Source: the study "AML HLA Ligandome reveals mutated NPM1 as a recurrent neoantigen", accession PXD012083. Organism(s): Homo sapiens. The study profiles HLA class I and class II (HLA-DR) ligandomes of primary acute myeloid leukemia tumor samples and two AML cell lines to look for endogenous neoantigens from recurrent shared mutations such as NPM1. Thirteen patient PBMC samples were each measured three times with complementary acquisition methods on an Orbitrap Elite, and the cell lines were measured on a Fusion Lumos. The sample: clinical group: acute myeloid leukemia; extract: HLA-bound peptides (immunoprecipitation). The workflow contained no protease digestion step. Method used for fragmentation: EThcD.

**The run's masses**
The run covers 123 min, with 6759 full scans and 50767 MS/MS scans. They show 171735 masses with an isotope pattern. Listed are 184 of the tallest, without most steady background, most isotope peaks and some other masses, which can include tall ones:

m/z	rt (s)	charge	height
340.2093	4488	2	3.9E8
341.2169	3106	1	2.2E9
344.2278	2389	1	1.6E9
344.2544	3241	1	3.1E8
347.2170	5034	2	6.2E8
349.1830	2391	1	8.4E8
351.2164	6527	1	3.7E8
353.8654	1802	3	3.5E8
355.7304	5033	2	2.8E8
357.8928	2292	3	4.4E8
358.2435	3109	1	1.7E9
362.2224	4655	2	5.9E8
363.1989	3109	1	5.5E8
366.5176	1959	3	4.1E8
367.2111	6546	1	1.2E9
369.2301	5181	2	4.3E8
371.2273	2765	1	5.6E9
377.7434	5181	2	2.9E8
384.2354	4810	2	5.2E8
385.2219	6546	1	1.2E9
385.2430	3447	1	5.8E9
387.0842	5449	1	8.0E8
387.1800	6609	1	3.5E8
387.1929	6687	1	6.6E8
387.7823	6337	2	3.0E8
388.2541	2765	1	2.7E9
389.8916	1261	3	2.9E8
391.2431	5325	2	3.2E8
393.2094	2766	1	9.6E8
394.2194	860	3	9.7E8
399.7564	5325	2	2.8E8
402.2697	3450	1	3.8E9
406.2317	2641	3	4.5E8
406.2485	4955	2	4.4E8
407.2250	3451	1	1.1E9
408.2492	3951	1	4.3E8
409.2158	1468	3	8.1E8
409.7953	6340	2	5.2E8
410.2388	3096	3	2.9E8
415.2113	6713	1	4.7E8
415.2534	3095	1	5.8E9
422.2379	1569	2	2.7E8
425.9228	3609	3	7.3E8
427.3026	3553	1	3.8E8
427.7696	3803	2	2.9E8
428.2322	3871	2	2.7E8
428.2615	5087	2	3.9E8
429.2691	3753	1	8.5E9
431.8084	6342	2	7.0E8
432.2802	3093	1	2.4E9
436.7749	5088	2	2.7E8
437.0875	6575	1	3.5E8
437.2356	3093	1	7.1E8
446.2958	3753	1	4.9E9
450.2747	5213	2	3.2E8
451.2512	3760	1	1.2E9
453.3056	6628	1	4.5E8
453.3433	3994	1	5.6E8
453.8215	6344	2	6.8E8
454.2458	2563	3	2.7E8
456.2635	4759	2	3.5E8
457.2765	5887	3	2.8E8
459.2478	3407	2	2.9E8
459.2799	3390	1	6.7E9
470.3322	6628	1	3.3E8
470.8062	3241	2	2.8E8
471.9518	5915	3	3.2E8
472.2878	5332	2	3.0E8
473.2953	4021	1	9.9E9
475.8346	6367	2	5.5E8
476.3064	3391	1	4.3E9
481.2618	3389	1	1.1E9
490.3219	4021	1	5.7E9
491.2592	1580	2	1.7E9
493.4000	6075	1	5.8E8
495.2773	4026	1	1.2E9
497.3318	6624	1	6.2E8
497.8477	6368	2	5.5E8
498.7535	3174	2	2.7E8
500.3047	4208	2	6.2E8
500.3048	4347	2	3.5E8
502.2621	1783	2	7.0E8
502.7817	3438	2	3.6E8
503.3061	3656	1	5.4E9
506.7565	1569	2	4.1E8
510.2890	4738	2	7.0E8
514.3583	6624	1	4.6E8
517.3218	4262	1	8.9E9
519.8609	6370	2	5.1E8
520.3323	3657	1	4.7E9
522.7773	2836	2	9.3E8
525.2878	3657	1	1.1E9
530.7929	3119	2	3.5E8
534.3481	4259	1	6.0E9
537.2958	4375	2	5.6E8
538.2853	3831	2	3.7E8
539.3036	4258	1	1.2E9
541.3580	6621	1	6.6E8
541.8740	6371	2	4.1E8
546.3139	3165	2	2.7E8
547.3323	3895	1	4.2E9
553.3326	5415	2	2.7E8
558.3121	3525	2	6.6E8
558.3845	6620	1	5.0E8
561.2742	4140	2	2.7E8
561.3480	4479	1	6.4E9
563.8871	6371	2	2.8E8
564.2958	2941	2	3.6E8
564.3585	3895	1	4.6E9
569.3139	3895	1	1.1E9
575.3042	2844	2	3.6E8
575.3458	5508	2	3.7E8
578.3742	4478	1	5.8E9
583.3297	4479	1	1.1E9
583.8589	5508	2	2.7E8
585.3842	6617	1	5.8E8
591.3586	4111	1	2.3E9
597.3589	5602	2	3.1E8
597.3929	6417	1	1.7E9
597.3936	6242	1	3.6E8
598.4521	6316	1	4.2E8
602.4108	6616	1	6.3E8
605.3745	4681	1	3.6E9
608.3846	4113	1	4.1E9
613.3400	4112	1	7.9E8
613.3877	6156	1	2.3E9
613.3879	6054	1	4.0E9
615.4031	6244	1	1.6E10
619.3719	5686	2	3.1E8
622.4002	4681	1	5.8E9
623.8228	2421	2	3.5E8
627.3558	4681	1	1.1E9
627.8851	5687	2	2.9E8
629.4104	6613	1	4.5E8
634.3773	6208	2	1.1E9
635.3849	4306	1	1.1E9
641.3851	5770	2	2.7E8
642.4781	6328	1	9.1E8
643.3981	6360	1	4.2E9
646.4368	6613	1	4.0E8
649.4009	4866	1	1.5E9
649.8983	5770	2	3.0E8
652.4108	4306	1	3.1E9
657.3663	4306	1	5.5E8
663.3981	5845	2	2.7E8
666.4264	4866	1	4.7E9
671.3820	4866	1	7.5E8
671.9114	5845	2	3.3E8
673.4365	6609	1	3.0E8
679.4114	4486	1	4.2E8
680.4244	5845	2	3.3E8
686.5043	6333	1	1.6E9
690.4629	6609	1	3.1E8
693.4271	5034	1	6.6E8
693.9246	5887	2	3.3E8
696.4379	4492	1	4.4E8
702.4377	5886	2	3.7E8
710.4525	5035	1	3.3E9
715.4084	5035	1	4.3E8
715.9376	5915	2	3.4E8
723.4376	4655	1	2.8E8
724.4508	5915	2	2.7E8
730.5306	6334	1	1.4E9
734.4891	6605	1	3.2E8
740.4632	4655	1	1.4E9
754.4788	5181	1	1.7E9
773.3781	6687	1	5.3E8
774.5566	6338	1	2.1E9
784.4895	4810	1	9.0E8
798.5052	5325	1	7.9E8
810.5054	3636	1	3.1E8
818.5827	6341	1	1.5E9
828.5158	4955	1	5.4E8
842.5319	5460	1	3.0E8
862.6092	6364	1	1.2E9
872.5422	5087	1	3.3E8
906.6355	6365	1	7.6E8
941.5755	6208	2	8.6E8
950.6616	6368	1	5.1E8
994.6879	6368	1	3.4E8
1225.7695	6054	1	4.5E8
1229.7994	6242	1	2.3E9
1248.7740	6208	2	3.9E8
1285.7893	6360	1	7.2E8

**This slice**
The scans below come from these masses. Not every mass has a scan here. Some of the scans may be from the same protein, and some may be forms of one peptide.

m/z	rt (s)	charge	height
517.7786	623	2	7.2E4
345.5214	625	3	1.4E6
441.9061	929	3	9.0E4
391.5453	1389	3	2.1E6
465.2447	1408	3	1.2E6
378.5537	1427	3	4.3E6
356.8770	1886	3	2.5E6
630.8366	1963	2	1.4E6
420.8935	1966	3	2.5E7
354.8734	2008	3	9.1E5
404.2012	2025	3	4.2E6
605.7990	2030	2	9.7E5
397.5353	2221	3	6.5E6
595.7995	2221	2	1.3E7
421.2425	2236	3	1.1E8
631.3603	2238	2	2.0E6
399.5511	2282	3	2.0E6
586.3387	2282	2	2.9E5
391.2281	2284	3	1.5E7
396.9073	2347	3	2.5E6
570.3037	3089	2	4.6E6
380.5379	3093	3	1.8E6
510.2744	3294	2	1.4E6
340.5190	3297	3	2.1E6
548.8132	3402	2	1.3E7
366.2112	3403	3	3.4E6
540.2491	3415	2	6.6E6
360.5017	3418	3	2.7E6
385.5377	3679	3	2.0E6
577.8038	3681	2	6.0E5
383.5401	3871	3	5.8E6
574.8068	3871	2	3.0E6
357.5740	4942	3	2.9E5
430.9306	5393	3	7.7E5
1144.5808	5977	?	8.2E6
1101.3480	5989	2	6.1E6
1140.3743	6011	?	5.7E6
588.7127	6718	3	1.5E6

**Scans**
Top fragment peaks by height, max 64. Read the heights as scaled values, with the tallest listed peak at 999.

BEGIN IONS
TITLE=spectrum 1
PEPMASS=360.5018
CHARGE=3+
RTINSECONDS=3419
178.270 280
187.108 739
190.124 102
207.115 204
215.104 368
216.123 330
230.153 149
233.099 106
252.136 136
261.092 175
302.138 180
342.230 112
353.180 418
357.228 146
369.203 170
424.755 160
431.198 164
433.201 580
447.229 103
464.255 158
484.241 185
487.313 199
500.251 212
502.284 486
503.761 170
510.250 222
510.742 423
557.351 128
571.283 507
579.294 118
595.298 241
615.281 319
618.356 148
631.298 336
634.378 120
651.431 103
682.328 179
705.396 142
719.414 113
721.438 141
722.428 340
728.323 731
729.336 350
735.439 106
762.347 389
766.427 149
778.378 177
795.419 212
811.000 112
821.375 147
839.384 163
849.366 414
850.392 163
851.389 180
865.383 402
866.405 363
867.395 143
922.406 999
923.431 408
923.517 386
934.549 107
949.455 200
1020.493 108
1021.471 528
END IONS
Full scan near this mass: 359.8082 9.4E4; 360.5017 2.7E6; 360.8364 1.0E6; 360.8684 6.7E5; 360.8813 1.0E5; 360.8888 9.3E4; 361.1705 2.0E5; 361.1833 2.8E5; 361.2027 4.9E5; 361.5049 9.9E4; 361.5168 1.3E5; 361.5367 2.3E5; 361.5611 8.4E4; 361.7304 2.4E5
Marked peaks: y3 = 369.20 | y5 = 631.30 | y6 = 778.38 | y7 = 865.38 | y7(2+) = 433.20 | z2 = 216.12 | z3 = 353.18 | z4 = 500.25 | z5 = 615.28 | z6 = 762.35 | z7 = 849.37 | b2 = 215.10 | b3 = 302.14 | c6 = 728.32 | c8 = 922.41 | z7+1 = 850.39 | z8+1 = 949.46 | b4-18 = 431.20 | a2 = 187.11
Proposed peptides:
  DVSFDFHGR (confidence 99%)
Source protein: Nucleoporin SEH1 (SEH1L, Q96EE3)

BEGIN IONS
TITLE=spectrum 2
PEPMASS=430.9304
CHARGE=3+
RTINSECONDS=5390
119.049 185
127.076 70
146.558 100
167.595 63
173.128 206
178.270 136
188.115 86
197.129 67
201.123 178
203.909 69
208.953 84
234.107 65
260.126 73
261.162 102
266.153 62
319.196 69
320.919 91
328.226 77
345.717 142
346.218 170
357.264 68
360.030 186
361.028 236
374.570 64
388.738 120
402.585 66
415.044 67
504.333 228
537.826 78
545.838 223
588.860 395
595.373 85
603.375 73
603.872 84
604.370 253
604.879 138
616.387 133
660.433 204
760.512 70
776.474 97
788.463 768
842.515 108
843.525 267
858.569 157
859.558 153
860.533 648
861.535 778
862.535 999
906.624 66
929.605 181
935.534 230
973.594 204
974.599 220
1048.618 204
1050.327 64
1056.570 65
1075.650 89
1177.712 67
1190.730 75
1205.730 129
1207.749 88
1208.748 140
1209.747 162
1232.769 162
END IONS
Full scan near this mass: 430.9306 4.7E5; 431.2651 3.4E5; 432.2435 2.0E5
Marked peaks: y9(2+) = 545.84 | y10(2+) = 595.37 | z3 = 357.26 | z4 = 504.33 | z5 = 660.43 | z7 = 858.57 | z8 = 973.59 | z9(2+) = 537.83 | b2 = 201.12 | c3 = 319.20 | c7 = 788.46 | c8 = 935.53 | c9 = 1048.62 | c10(2+) = 588.86 | z6+1 = 760.51 | z8+1 = 974.60 | z9+1 = 1075.65 | a2 = 173.13
Proposed peptides:
  TVTDVVRFIKL (confidence 99%)
Source protein: Scm-like with four MBT domains protein 2 (SFMBT2, Q5VUG0)

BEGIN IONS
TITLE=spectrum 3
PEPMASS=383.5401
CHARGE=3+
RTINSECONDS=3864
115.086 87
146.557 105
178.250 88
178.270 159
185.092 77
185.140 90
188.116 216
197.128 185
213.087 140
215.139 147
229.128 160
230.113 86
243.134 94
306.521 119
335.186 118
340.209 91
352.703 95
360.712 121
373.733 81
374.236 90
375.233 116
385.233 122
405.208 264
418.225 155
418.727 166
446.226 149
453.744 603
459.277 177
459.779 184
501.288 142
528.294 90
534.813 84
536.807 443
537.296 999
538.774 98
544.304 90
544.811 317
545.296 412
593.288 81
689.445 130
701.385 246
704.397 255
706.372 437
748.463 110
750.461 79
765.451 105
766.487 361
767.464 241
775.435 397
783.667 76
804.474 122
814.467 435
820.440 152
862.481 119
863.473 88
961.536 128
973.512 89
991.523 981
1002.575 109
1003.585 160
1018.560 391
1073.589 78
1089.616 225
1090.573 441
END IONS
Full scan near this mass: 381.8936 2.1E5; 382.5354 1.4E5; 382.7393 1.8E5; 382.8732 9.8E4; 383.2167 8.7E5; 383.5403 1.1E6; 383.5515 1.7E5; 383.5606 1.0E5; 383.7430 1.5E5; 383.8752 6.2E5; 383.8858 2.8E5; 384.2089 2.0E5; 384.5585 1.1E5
Marked peaks: y5(2+) = 360.71 | y6(2+) = 418.23 | y7(2+) = 453.74 | z5 = 704.40 | z5(2+) = 352.70 | b2 = 243.13 | c4 = 446.23 | c5 = 593.29 | c6 = 706.37 | c7 = 862.48 | c8 = 991.52 | a2 = 215.14 | y6(2+) iso1 = 418.73
Proposed peptides:
  ELADFIRER (confidence 99%)
Source protein: F-BAR domain only protein 1 (FCHO1, O14526)

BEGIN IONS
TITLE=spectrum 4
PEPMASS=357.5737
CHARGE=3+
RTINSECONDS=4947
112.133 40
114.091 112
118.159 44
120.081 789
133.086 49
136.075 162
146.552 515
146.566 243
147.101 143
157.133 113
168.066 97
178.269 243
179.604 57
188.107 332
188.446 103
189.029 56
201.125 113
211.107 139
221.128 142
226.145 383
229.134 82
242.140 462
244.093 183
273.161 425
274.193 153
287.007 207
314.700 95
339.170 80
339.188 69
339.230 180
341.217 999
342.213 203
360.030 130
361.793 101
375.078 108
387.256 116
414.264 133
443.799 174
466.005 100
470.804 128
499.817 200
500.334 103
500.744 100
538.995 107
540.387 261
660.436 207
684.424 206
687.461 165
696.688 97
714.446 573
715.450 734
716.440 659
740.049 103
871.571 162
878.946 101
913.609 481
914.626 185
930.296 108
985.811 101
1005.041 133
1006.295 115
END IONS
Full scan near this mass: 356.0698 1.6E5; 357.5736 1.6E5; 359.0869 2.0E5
Marked peaks: y6(2+) = 387.26 | y7(2+) = 443.80 | y8(2+) = 500.33 | z5 = 660.44 | c5 = 540.39 | c6 = 687.46 | c8 = 913.61 | a2 = 157.13 | imm F = 120.08
Proposed peptides:
  ALLPKFLLR (confidence 75%)
Source protein: Vacuolar protein sorting-associated protein 26C (VPS26C, O14972), if the peptide is right

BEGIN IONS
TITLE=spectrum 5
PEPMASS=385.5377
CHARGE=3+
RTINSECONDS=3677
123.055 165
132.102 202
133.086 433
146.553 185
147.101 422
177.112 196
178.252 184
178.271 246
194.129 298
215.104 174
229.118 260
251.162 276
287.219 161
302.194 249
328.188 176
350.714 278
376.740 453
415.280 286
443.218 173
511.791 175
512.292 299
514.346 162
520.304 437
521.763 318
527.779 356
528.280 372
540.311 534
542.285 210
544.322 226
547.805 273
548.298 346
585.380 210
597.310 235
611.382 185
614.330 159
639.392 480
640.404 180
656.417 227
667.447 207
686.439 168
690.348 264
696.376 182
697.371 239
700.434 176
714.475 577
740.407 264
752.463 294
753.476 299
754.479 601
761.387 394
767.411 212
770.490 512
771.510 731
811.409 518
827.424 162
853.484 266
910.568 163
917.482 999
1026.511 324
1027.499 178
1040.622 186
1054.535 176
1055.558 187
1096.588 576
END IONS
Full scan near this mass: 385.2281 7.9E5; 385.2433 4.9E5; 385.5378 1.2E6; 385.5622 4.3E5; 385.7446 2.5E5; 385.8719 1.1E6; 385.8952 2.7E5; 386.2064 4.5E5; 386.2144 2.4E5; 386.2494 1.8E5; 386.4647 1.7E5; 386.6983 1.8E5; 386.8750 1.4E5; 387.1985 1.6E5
Marked peaks: y7 = 827.42 | z5 = 597.31 | z6 = 696.38 | z7 = 811.41 | b2 = 229.12 | b3 = 328.19 | b4 = 443.22 | b5 = 542.29 | c6 = 690.35 | c7 = 761.39 | c8 = 917.48 | c9 = 1054.54 | c9(2+) = 527.78 | z9+1 = 1026.51 | c9(2+) iso1 = 528.28
Proposed peptides:
  IDVDVMARHV (confidence 99%)
Source protein: Dephospho-CoA kinase domain-containing protein (DCAKD, Q8WVC6)

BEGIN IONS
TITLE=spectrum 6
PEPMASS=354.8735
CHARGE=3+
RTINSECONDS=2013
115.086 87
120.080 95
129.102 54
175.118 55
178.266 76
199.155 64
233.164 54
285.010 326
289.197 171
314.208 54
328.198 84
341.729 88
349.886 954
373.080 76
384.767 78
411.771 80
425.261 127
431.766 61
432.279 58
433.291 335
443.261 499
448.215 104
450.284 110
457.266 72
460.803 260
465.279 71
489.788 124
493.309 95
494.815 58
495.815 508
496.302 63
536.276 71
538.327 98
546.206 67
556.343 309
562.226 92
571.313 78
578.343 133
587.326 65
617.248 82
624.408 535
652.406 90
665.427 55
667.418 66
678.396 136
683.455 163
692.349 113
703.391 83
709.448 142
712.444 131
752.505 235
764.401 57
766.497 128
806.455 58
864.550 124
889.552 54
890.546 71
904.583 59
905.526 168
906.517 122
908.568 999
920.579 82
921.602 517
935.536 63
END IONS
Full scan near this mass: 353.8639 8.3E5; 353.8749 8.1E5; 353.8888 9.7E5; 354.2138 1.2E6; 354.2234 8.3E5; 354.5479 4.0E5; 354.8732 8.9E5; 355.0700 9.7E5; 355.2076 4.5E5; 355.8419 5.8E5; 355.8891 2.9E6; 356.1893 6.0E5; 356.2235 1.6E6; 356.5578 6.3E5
Marked peaks: y1 = 175.12 | y5 = 587.33 | z4 = 457.27 | z5 = 571.31 | c4 = 493.31 | c6 = 678.40 | c7 = 806.46 | c8 = 905.53 | imm F = 120.08
Proposed peptides:
  FTVKNAQVR (confidence 90%)
Source protein: Alanine--tRNA ligase, cytoplasmic (AARS1, P49588)

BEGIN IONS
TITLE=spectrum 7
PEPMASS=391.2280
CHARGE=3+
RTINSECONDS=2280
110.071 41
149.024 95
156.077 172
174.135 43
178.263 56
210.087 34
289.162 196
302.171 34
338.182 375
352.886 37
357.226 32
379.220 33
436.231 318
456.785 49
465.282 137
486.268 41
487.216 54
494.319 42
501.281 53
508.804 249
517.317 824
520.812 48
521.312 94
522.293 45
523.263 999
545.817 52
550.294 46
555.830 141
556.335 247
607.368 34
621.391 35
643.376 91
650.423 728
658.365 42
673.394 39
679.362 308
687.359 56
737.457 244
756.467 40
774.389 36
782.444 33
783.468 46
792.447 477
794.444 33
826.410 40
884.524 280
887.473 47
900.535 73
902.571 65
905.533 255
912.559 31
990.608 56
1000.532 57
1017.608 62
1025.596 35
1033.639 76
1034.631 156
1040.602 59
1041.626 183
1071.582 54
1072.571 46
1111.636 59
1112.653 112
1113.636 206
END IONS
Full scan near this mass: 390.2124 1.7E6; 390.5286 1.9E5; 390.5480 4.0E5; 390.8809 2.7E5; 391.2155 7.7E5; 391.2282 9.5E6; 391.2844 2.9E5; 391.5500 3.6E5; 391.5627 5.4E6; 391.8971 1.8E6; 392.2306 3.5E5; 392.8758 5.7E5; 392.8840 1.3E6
Marked peaks: y1 = 156.08 | y7 = 900.54 | y8(3+) = 352.89 | z4 = 494.32 | z5 = 650.42 | z6 = 737.46 | z7 = 884.52 | z8(2+) = 520.81 | b8(2+) = 508.80 | c2 = 289.16 | c3 = 436.23 | c4 = 523.26 | c5 = 679.36 | c6 = 792.45 | c7 = 905.53 | c8(2+) = 517.32 | z8+1 = 1041.63 | int(SRI) = 357.23 | imm H = 110.07
Proposed peptides:
  DRFSRILKH (confidence 99%)
Source protein: DNA polymerase alpha subunit B (POLA2, Q14181)

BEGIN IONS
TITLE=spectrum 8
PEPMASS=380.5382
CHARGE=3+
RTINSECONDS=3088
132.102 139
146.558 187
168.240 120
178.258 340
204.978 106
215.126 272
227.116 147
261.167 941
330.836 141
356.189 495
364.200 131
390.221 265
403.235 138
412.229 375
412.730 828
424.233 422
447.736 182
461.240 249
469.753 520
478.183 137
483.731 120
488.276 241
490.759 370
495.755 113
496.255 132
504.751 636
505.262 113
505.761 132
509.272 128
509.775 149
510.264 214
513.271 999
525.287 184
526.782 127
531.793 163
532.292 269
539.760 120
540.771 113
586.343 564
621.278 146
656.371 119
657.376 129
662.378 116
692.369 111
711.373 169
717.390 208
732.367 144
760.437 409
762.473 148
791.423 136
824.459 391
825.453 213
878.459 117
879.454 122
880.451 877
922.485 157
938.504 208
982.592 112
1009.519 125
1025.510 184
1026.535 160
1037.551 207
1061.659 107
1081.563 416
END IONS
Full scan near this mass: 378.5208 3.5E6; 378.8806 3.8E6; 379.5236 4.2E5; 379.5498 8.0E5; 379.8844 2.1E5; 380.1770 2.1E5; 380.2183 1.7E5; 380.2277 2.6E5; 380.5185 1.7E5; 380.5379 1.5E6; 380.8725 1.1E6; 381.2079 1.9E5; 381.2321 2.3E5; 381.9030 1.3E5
Marked peaks: y1 = 132.10 | y8(2+) = 526.78 | z5 = 586.34 | z6 = 717.39 | z7 = 880.45 | b7(2+) = 461.24 | b8(2+) = 504.75 | c2 = 261.17 | c3 = 424.23 | c5 = 711.37 | c5(2+) = 356.19 | c6 = 824.46 | c6(2+) = 412.73 | c7 = 938.50 | c7(2+) = 469.75 | c8(2+) = 513.27 | y7-18 = 878.46 | y7-17 = 879.45 | z8+1 = 1037.55 | b2-17 = 227.12 | b8-18(2+) = 495.76 | b8-18(2+) iso1 = 496.26
Proposed peptides:
  SRYMRINSL (confidence 99%)
Source protein: N-acetylglucosaminyl-phosphatidylinositol de-N-acetylase (PIGL, Q9Y2B2)

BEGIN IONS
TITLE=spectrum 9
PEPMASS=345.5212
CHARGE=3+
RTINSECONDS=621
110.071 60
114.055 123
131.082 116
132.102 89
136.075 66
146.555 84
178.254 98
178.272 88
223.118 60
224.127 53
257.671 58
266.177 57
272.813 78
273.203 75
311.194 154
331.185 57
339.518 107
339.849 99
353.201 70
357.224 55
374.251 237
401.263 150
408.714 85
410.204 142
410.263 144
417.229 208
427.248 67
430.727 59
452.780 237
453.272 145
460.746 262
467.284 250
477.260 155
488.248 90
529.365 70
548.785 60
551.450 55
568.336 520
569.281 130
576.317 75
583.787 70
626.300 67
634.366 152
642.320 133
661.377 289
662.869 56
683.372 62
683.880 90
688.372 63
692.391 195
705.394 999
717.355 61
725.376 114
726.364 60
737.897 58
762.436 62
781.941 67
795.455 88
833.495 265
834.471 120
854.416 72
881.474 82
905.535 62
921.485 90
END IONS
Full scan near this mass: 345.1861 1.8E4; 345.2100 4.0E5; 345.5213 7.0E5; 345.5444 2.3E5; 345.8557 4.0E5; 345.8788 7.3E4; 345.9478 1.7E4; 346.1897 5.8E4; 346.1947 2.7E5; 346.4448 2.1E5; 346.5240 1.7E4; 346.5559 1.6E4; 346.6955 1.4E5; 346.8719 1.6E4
Marked peaks: y1 = 132.10 | y6 = 642.32 | z5 = 569.28 | z6 = 626.30 | z7 = 725.38 | z8 = 881.47 | b6 = 688.37 | b7(2+) = 408.71 | c2 = 311.19 | c3 = 410.26 | c4 = 467.28 | c5 = 568.34 | c6 = 705.39 | c6(2+) = 353.20 | c7(2+) = 417.23 | c8(2+) = 460.75 | a2 = 266.18 | parent-18(3+) = 339.52 | parent-17(3+) = 339.85 | imm H = 110.07
Proposed peptides:
  HRVGTHQSL (confidence 99%)
Source protein: Butyrophilin subfamily 2 member A2 (BTN2A2, Q8WVV5) (or a close relative)

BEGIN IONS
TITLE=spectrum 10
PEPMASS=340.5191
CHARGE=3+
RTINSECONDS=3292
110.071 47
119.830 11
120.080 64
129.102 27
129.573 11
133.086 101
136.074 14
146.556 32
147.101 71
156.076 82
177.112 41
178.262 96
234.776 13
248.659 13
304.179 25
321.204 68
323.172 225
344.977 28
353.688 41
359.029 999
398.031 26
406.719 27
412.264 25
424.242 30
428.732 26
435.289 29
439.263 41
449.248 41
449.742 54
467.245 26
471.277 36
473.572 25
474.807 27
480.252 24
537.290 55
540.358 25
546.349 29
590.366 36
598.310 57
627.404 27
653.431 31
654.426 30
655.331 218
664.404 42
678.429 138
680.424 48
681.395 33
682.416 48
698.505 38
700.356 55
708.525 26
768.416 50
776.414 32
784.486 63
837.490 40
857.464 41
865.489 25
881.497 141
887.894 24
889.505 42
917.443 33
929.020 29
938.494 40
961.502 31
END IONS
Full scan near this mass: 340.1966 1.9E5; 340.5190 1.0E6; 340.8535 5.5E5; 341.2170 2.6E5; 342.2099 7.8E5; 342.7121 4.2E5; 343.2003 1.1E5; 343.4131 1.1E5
Marked peaks: y1 = 156.08 | y4 = 439.26 | z5 = 537.29 | z6 = 700.36 | z7(2+) = 428.73 | b2 = 304.18 | b3 = 467.25 | c2 = 321.20 | c4 = 598.31 | c5 = 655.33 | c6 = 768.42 | c7 = 881.50 | z7+1 = 857.46 | imm H = 110.07 | imm F = 120.08 | imm Y = 136.07
Proposed peptides:
  FRYNGLIH (confidence 99%)
Source protein: Large ribosomal subunit protein eL28 (RPL28, P46779)

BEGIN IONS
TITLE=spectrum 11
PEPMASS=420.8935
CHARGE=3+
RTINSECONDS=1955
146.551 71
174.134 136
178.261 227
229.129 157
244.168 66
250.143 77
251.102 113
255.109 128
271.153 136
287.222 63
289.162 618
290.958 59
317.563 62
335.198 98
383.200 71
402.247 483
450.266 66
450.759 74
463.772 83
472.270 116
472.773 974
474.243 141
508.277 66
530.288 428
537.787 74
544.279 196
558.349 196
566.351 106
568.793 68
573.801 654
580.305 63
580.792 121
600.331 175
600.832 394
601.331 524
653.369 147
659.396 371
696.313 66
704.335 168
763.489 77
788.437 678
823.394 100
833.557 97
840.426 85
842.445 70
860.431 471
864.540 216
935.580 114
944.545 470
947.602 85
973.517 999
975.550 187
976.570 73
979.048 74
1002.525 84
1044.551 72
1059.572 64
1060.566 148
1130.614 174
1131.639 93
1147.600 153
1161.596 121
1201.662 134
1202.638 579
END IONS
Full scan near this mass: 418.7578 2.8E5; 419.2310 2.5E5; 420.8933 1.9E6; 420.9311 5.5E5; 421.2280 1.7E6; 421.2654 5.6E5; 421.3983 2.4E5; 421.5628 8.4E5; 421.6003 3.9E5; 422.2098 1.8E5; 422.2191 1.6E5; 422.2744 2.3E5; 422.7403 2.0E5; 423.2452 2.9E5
Marked peaks: z4 = 474.24 | z6 = 704.34 | z7 = 860.43 | z8 = 973.52 | c2 = 289.16 | c3 = 402.25 | c4 = 558.35 | c5 = 659.40 | c6 = 788.44 | c7 = 944.55 | c7(2+) = 472.77 | c8 = 1059.57 | c8(2+) = 530.29 | c9(2+) = 573.80 | b2-17 = 255.11
Proposed peptides:
  DRLRTERDSL (confidence 99%)
Source protein: Protein Hook homolog 3 (HOOK3, Q86VS8)

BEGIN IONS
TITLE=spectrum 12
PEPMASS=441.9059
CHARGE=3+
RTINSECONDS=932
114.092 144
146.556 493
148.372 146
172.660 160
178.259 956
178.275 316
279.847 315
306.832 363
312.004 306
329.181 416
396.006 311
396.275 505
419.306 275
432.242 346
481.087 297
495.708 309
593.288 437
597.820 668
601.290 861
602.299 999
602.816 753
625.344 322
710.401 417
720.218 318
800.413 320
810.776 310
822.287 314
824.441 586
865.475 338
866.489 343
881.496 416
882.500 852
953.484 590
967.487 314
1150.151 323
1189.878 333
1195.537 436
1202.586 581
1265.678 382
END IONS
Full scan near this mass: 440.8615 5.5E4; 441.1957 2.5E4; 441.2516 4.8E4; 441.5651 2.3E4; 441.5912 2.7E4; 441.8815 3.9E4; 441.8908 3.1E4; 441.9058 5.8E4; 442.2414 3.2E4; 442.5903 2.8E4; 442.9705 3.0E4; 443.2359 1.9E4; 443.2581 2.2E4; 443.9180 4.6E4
Marked peaks: z7 = 800.41 | c3 = 396.28 | c6 = 710.40 | c7 = 824.44 | c8 = 953.48 | c10(2+) = 597.82
Proposed peptides:
  KLHEANNELQK (confidence 90%)
Source protein: Protein Hook homolog 3 (HOOK3, Q86VS8)

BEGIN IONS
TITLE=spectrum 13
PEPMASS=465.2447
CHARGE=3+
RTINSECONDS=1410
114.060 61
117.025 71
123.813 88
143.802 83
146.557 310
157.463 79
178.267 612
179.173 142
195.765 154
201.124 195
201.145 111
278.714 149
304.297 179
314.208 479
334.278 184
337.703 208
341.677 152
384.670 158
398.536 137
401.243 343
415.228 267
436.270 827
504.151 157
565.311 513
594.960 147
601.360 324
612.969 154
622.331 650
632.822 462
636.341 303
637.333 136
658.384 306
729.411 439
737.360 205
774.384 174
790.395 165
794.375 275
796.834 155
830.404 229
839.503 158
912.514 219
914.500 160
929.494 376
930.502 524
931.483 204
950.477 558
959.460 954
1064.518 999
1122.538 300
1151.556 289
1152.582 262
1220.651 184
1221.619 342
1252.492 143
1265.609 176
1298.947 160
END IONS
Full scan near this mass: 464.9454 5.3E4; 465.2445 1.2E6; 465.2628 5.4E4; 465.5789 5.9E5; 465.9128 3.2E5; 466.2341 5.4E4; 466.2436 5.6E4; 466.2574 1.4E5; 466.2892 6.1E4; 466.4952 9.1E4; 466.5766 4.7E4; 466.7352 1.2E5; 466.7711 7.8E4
Marked peaks: y6(2+) = 337.70 | z5 = 601.36 | z6 = 658.38 | z9 = 959.46 | z10 = 1122.54 | z11 = 1221.62 | c3 = 436.27 | c4 = 565.31 | c5 = 622.33 | c6 = 737.36 | c7 = 794.38 | c8 = 950.48 | c9 = 1064.52 | c10 = 1151.56 | c11(2+) = 632.82 | int(SL) = 201.12
Proposed peptides:
  RVYEGDGRNSLK (confidence 99%)
Source protein: Kelch repeat and BTB domain-containing protein 8 (KBTBD8, Q8NFY9)

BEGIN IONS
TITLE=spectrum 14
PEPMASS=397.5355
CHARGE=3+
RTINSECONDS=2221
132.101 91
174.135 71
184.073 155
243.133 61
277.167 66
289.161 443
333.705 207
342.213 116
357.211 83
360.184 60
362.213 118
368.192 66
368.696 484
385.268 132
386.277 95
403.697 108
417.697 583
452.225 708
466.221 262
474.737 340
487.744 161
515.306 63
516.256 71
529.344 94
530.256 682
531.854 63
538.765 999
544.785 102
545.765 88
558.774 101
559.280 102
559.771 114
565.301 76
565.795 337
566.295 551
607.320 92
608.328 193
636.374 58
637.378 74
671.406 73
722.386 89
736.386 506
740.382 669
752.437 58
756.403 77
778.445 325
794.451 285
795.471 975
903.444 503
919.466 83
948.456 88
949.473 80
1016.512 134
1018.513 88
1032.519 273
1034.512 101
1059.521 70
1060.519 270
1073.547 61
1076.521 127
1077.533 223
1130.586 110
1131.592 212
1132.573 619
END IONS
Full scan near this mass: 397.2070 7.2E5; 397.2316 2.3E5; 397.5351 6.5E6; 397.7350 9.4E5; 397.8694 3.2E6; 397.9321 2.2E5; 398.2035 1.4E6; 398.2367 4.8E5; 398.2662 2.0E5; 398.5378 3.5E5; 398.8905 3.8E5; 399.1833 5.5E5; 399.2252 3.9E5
Marked peaks: y1 = 132.10 | y3 = 357.21 | y6 = 756.40 | y7 = 919.47 | z6 = 740.38 | z7 = 903.44 | b5(2+) = 360.18 | b6(2+) = 417.70 | b7(2+) = 466.22 | b8(2+) = 530.26 | c2 = 289.16 | c3 = 452.23 | c4 = 608.33 | c5 = 736.39 | c5(2+) = 368.70 | c7 = 948.46 | c7(2+) = 474.74 | c8 = 1076.52 | c8(2+) = 538.77 | y2-17 = 243.13 | c4-1 = 607.32
Proposed peptides:
  DRYRQDPQL (confidence 99%)
Source protein: Nucleotide exchange factor SIL1 (SIL1, Q9H173)

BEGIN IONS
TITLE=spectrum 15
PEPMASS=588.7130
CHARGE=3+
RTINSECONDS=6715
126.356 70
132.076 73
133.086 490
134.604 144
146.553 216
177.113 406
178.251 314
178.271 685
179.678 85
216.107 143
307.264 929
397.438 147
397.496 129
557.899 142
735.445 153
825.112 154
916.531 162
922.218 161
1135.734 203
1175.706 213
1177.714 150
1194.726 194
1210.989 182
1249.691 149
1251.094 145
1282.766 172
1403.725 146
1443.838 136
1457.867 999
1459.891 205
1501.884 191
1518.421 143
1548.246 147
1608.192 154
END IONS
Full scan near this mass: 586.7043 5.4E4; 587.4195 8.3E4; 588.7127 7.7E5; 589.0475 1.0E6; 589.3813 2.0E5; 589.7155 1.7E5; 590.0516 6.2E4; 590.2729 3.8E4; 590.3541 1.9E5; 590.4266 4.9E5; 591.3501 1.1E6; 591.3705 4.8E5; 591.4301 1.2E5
Marked peaks: nothing assigned
Proposed peptides: none found

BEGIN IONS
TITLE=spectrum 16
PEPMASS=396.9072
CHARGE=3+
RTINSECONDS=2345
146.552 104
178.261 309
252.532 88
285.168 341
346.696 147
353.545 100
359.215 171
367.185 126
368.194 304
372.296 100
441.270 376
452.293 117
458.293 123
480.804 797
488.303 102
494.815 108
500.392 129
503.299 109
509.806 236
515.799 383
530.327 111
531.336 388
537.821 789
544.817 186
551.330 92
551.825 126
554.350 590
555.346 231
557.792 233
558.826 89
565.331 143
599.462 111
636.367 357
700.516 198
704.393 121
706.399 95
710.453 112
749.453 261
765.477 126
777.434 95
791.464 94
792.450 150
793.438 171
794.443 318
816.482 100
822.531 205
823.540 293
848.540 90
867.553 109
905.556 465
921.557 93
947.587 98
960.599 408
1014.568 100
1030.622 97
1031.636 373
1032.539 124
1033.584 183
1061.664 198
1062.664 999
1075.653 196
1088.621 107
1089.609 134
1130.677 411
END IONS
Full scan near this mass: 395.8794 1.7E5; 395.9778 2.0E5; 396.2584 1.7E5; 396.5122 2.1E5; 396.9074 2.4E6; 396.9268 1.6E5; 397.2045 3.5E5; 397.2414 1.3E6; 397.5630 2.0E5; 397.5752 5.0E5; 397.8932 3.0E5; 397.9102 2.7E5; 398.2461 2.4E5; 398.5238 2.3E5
Marked peaks: y6 = 765.48 | z3 = 367.19 | z5 = 636.37 | z6 = 749.45 | z7 = 905.56 | z8 = 1061.66 | z8(2+) = 531.34 | c2 = 285.17 | c3 = 441.27 | c4 = 554.35 | c5 = 710.45 | c6 = 823.54 | c7 = 960.60 | c7(2+) = 480.80 | c8(2+) = 537.82 | z3+1 = 368.19 | z8+1 = 1062.66 | c6-1 = 822.53
Proposed peptides:
  (-17.03)-QRRLRIHNL (confidence 99%)
Source protein: Protein transport protein Sec24C (SEC24C, P53992) (or a close relative)

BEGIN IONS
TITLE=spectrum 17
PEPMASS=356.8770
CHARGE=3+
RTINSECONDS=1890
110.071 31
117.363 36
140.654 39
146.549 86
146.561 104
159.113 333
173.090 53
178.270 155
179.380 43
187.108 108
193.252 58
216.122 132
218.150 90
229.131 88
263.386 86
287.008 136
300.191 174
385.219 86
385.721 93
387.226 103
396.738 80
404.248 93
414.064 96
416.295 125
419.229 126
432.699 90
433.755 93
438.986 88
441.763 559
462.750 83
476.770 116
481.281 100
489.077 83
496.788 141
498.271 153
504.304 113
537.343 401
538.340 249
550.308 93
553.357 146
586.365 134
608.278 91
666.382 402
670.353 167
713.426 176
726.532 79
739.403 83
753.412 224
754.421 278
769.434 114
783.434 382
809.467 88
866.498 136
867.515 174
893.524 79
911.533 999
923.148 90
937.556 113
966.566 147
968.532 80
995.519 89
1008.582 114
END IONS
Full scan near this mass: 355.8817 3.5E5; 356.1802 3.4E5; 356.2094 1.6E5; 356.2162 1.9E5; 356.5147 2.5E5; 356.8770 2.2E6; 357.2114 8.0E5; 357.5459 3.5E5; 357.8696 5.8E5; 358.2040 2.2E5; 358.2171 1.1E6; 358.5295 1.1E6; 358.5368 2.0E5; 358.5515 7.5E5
Marked peaks: y3 = 416.30 | y4 = 553.36 | y6 = 769.43 | y6(2+) = 385.22 | y7(2+) = 441.76 | z4 = 537.34 | z5 = 666.38 | z6 = 753.41 | z7 = 866.50 | z7(2+) = 433.76 | b2 = 187.11 | b3 = 300.19 | b4 = 387.23 | c4 = 404.25 | c6 = 670.35 | c7 = 783.43 | c8 = 911.53 | z6+1 = 754.42 | a2 = 159.11 | imm H = 110.07
Proposed peptides:
  SVISEHIKR (confidence 99%)
Source protein: Activity-dependent neuroprotector homeobox protein 2 (ADNP2, Q6IQ32)

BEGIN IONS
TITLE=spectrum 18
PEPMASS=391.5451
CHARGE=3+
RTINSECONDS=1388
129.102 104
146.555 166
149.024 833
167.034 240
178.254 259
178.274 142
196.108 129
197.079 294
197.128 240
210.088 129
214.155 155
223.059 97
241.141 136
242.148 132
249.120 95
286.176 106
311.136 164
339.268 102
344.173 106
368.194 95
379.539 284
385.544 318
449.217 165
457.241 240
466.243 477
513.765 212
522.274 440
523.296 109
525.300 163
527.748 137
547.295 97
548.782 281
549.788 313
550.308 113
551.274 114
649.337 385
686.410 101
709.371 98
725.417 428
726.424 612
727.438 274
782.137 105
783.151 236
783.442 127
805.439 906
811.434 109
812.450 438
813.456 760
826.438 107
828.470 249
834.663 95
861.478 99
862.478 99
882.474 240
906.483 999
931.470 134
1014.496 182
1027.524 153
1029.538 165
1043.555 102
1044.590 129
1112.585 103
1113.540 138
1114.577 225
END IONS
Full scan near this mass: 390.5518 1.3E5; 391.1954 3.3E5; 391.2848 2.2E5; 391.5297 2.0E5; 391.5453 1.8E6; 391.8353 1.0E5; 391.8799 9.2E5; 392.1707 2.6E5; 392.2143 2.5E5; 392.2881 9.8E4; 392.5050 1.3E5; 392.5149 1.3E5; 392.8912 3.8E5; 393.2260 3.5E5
Marked peaks: y7 = 828.47 | y8 = 931.47 | y8(2+) = 466.24 | z4 = 525.30 | z6 = 725.42 | z7 = 812.45 | b2 = 242.15 | b9(2+) = 513.77 | c4 = 449.22 | c6 = 649.34 | c7 = 805.44 | c8 = 906.48 | c9 = 1043.56 | c9(2+) = 522.27 | y1-18 = 129.10 | y3-17 = 368.19 | y7-17 = 811.43 | y8-18(2+) = 457.24 | y9-17 = 1027.52 | z6+1 = 726.42 | z7+1 = 813.46 | a2 = 214.16 | parent-18(3+) = 385.54
Proposed peptides:
  QICSSIRTHK (confidence 99%)
Source protein: Borealin (CDCA8, Q53HL2)

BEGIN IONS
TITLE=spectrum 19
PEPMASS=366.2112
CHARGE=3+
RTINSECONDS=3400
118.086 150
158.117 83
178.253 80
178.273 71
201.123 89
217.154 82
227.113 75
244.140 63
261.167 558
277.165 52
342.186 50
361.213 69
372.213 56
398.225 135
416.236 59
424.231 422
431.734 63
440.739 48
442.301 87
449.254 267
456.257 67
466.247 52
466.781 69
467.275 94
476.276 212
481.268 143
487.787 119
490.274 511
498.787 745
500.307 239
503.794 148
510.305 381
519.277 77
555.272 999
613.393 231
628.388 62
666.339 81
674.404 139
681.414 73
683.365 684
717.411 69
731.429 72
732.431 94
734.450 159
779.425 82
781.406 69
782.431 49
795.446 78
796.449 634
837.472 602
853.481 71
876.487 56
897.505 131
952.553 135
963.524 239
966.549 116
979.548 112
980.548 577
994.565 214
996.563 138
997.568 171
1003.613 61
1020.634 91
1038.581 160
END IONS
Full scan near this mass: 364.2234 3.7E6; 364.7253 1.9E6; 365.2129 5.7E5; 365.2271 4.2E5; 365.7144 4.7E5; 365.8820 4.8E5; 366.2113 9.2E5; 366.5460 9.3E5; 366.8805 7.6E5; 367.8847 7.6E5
Marked peaks: y1 = 118.09 | y2 = 217.15 | y7 = 853.48 | z6 = 674.40 | z7 = 837.47 | b2 = 244.14 | b5 = 666.34 | b6 = 779.43 | b7(2+) = 440.74 | b8 = 979.55 | b8(2+) = 490.27 | c2 = 261.17 | c3 = 424.23 | c4 = 555.27 | c5 = 683.37 | c5(2+) = 342.19 | c6 = 796.45 | c7 = 897.51 | c7(2+) = 449.25 | c8 = 996.56 | c8(2+) = 498.79 | b2-17 = 227.11 | b7-18(2+) = 431.73 | b8-18(2+) = 481.27 | c6-1 = 795.45 | int(TV) = 201.12 | int(KLTV) = 442.30 | c8 iso1 = 997.57
Proposed peptides:
  SRYMKLTVV (confidence 99%)
Source protein: Protein transport protein Sec24C (SEC24C, P53992)

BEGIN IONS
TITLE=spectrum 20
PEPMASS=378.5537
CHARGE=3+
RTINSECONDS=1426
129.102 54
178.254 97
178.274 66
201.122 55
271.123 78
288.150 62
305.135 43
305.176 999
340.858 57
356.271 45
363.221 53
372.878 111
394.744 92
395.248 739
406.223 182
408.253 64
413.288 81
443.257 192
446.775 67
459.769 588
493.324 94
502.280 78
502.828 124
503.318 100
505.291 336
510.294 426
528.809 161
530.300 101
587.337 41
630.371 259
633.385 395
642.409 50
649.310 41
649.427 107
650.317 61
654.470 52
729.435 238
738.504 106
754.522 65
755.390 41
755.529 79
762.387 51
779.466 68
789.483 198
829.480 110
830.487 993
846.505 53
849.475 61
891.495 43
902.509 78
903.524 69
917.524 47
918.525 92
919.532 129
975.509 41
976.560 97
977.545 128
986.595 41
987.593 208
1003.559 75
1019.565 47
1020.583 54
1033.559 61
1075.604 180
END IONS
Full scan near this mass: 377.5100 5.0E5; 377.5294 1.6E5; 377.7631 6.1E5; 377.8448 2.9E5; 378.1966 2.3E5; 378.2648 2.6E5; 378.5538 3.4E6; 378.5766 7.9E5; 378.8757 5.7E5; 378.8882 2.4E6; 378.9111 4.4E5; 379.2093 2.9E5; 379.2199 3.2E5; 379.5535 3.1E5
Marked peaks: y7 = 846.51 | z4 = 502.28 | z5 = 630.37 | z6 = 729.44 | z7 = 830.49 | z8 = 986.60 | b2 = 288.15 | c2 = 305.18 | c3 = 406.22 | c4 = 505.29 | c5 = 633.39 | c6 = 789.48 | c6(2+) = 395.25 | c7 = 918.53 | c7(2+) = 459.77 | c8 = 1019.57 | c8(2+) = 510.29 | y7-17 = 829.48 | z8+1 = 987.59 | b2-17 = 271.12 | c7-1 = 917.52 | parent-17(3+) = 372.88 | int(TV) = 201.12
Proposed peptides:
  MRTVKRETL (confidence 99%)
Source protein: Exportin-1 (XPO1, O14980)

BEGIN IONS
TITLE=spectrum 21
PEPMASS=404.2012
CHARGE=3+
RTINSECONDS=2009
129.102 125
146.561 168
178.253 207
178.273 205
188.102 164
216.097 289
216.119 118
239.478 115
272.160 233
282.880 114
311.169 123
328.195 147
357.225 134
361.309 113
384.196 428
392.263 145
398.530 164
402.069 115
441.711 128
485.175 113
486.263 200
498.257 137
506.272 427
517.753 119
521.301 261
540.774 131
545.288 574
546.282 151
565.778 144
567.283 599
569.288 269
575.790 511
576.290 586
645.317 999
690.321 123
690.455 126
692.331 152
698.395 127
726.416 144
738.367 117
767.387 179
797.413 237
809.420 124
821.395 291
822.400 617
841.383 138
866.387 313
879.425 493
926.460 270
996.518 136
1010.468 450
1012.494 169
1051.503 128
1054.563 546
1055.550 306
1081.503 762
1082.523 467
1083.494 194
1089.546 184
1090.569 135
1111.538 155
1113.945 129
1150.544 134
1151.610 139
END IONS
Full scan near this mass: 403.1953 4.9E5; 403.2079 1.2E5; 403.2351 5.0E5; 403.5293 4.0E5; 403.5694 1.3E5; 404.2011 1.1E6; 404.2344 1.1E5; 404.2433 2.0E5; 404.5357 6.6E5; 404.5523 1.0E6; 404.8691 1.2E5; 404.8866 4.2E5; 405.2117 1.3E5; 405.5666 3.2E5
Marked peaks: y7 = 767.39 | y7(2+) = 384.20 | y8(2+) = 441.71 | y9(2+) = 498.26 | z5 = 567.28 | z8 = 866.39 | z10(2+) = 540.77 | b2 = 216.10 | c6 = 645.32 | c8 = 879.43 | c9 = 1010.47 | c10 = 1081.50 | y1-18 = 129.10 | b3-18 = 311.17 | a2 = 188.10 | parent-17(3+) = 398.53
Proposed peptides:
  NTIDPSHPMAK (confidence 99%)
Source protein: Alanine--tRNA ligase, cytoplasmic (AARS1, P49588)

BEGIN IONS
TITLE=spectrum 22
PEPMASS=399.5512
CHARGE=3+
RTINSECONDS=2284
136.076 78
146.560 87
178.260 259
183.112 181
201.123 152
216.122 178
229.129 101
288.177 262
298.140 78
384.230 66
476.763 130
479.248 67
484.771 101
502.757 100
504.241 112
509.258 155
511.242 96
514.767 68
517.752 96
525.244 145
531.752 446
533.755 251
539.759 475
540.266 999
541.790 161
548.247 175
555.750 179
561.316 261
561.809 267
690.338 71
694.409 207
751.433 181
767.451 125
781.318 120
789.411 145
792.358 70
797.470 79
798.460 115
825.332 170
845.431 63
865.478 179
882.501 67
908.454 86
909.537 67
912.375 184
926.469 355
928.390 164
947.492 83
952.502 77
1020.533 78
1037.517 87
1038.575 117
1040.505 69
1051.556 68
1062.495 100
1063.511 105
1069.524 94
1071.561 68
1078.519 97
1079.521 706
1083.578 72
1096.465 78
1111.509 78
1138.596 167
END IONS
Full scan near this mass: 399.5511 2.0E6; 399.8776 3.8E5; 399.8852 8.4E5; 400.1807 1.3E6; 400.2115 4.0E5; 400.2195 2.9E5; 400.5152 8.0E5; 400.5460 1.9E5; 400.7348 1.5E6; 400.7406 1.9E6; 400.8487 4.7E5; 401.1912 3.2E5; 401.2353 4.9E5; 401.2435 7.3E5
Marked peaks: y7 = 767.45 | y7(2+) = 384.23 | y9(2+) = 484.77 | z6 = 694.41 | z7 = 751.43 | z8 = 865.48 | z9 = 952.50 | z9(2+) = 476.76 | c5 = 504.24 | c7 = 690.34 | c8 = 789.41 | c9 = 926.47 | c10(2+) = 541.79 | b3-18 = 298.14 | a2 = 201.12
Proposed peptides:
  EVSNGSVVHRL (confidence 99%)
Source protein: Zinc finger MYM-type protein 3 (ZMYM3, Q14202)

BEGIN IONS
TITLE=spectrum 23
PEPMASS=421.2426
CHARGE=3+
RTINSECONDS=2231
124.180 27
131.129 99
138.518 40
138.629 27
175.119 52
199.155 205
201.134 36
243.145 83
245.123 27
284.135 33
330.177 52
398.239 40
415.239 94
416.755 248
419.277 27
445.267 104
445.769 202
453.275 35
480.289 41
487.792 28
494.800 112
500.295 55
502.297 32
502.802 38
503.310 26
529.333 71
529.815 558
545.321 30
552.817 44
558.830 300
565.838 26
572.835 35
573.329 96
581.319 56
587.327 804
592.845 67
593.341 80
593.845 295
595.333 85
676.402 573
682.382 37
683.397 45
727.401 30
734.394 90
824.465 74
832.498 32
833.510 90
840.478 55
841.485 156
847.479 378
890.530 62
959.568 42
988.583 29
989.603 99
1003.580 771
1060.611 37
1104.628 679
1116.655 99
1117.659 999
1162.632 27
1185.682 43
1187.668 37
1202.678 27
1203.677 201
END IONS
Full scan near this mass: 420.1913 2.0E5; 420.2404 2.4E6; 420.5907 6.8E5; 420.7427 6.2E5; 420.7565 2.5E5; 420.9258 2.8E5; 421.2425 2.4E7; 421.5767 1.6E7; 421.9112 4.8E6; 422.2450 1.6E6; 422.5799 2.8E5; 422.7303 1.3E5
Marked peaks: y1 = 175.12 | y7(2+) = 453.28 | z4 = 529.33 | z5 = 676.40 | z6 = 832.50 | z6(2+) = 416.76 | z7(2+) = 445.27 | z8(2+) = 494.80 | z9 = 1116.66 | z9(2+) = 558.83 | c5 = 587.33 | c6 = 734.39 | c7 = 847.48 | c8 = 1003.58 | c8(2+) = 502.30 | c9 = 1104.63 | c9(2+) = 552.82 | z6+1 = 833.51 | z7+1 = 890.53 | z8+1 = 989.60 | z9+1 = 1117.66 | parent-18(3+) = 415.24 | c8(2+) iso1 = 502.80
Proposed peptides:
  EQVGRFIRTR (confidence 99%)
Source protein: Protein phosphatase 1 regulatory subunit 27 (PPP1R27, Q86WC6)

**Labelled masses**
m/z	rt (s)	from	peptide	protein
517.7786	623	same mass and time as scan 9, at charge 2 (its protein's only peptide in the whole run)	HRVGTHQSL	BTN2A2 (or a close relative) (rests on one peptide)
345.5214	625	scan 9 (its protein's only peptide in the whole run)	HRVGTHQSL	BTN2A2 (or a close relative) (rests on one peptide)
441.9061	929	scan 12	KLHEANNELQK	HOOK3
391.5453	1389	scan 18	QICSSIRTHK	CDCA8
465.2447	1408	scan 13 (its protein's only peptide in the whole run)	RVYEGDGRNSLK	KBTBD8 (rests on one peptide)
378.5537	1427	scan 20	MRTVKRETL	XPO1
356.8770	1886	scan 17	SVISEHIKR	ADNP2
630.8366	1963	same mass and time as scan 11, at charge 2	DRLRTERDSL	HOOK3
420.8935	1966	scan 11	DRLRTERDSL	HOOK3
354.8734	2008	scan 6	FTVKNAQVR	AARS1
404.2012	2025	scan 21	NTIDPSHPMAK	AARS1
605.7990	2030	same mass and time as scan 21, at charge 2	NTIDPSHPMAK	AARS1
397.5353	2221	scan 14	DRYRQDPQL	SIL1
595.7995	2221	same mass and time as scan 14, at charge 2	DRYRQDPQL	SIL1
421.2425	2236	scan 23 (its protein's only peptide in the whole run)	EQVGRFIRTR	PPP1R27 (rests on one peptide)
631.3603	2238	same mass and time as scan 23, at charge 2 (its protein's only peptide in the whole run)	EQVGRFIRTR	PPP1R27 (rests on one peptide)
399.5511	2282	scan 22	EVSNGSVVHRL	ZMYM3
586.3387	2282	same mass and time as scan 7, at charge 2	DRFSRILKH	POLA2
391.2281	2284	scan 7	DRFSRILKH	POLA2
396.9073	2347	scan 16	(-17.03)-QRRLRIHNL	SEC24C (or a close relative)
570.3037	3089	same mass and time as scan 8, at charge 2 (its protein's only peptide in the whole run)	SRYMRINSL	PIGL (rests on one peptide)
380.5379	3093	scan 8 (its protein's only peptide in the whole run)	SRYMRINSL	PIGL (rests on one peptide)
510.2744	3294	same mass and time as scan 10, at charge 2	FRYNGLIH	RPL28
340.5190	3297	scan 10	FRYNGLIH	RPL28
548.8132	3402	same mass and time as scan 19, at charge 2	SRYMKLTVV	SEC24C
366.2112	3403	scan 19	SRYMKLTVV	SEC24C
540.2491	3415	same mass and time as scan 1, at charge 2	DVSFDFHGR	SEH1L
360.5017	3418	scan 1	DVSFDFHGR	SEH1L
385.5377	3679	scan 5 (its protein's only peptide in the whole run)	IDVDVMARHV	DCAKD (rests on one peptide)
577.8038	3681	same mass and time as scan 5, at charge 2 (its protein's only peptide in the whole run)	IDVDVMARHV	DCAKD (rests on one peptide)
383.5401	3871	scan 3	ELADFIRER	FCHO1
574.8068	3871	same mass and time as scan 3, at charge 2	ELADFIRER	FCHO1
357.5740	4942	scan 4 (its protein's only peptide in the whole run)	ALLPKFLLR (uncertain)	VPS26C, if the peptide is right (rests on one peptide)
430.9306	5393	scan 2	TVTDVVRFIKL	SFMBT2
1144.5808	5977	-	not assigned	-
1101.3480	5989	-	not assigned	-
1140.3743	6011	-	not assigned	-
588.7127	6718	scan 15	not assigned	-

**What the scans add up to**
- Scans 6 and 21: 2 peptides of Alanine--tRNA ligase, cytoplasmic (AARS1, P49588). These scans cover residues 55-65 and 561-569 of its 968 residues.
- Scans 11 and 12: 2 peptides of Protein Hook homolog 3 (HOOK3, Q86VS8). These scans cover residues 411-420 and 554-564 of its 718 residues.
- Scans 16 and 19: 2 peptides of Protein transport protein Sec24C (SEC24C, P53992). These scans cover residues 819-827 and 1044-1052 of its 1094 residues. 1 of the peptides could also come from a close relative.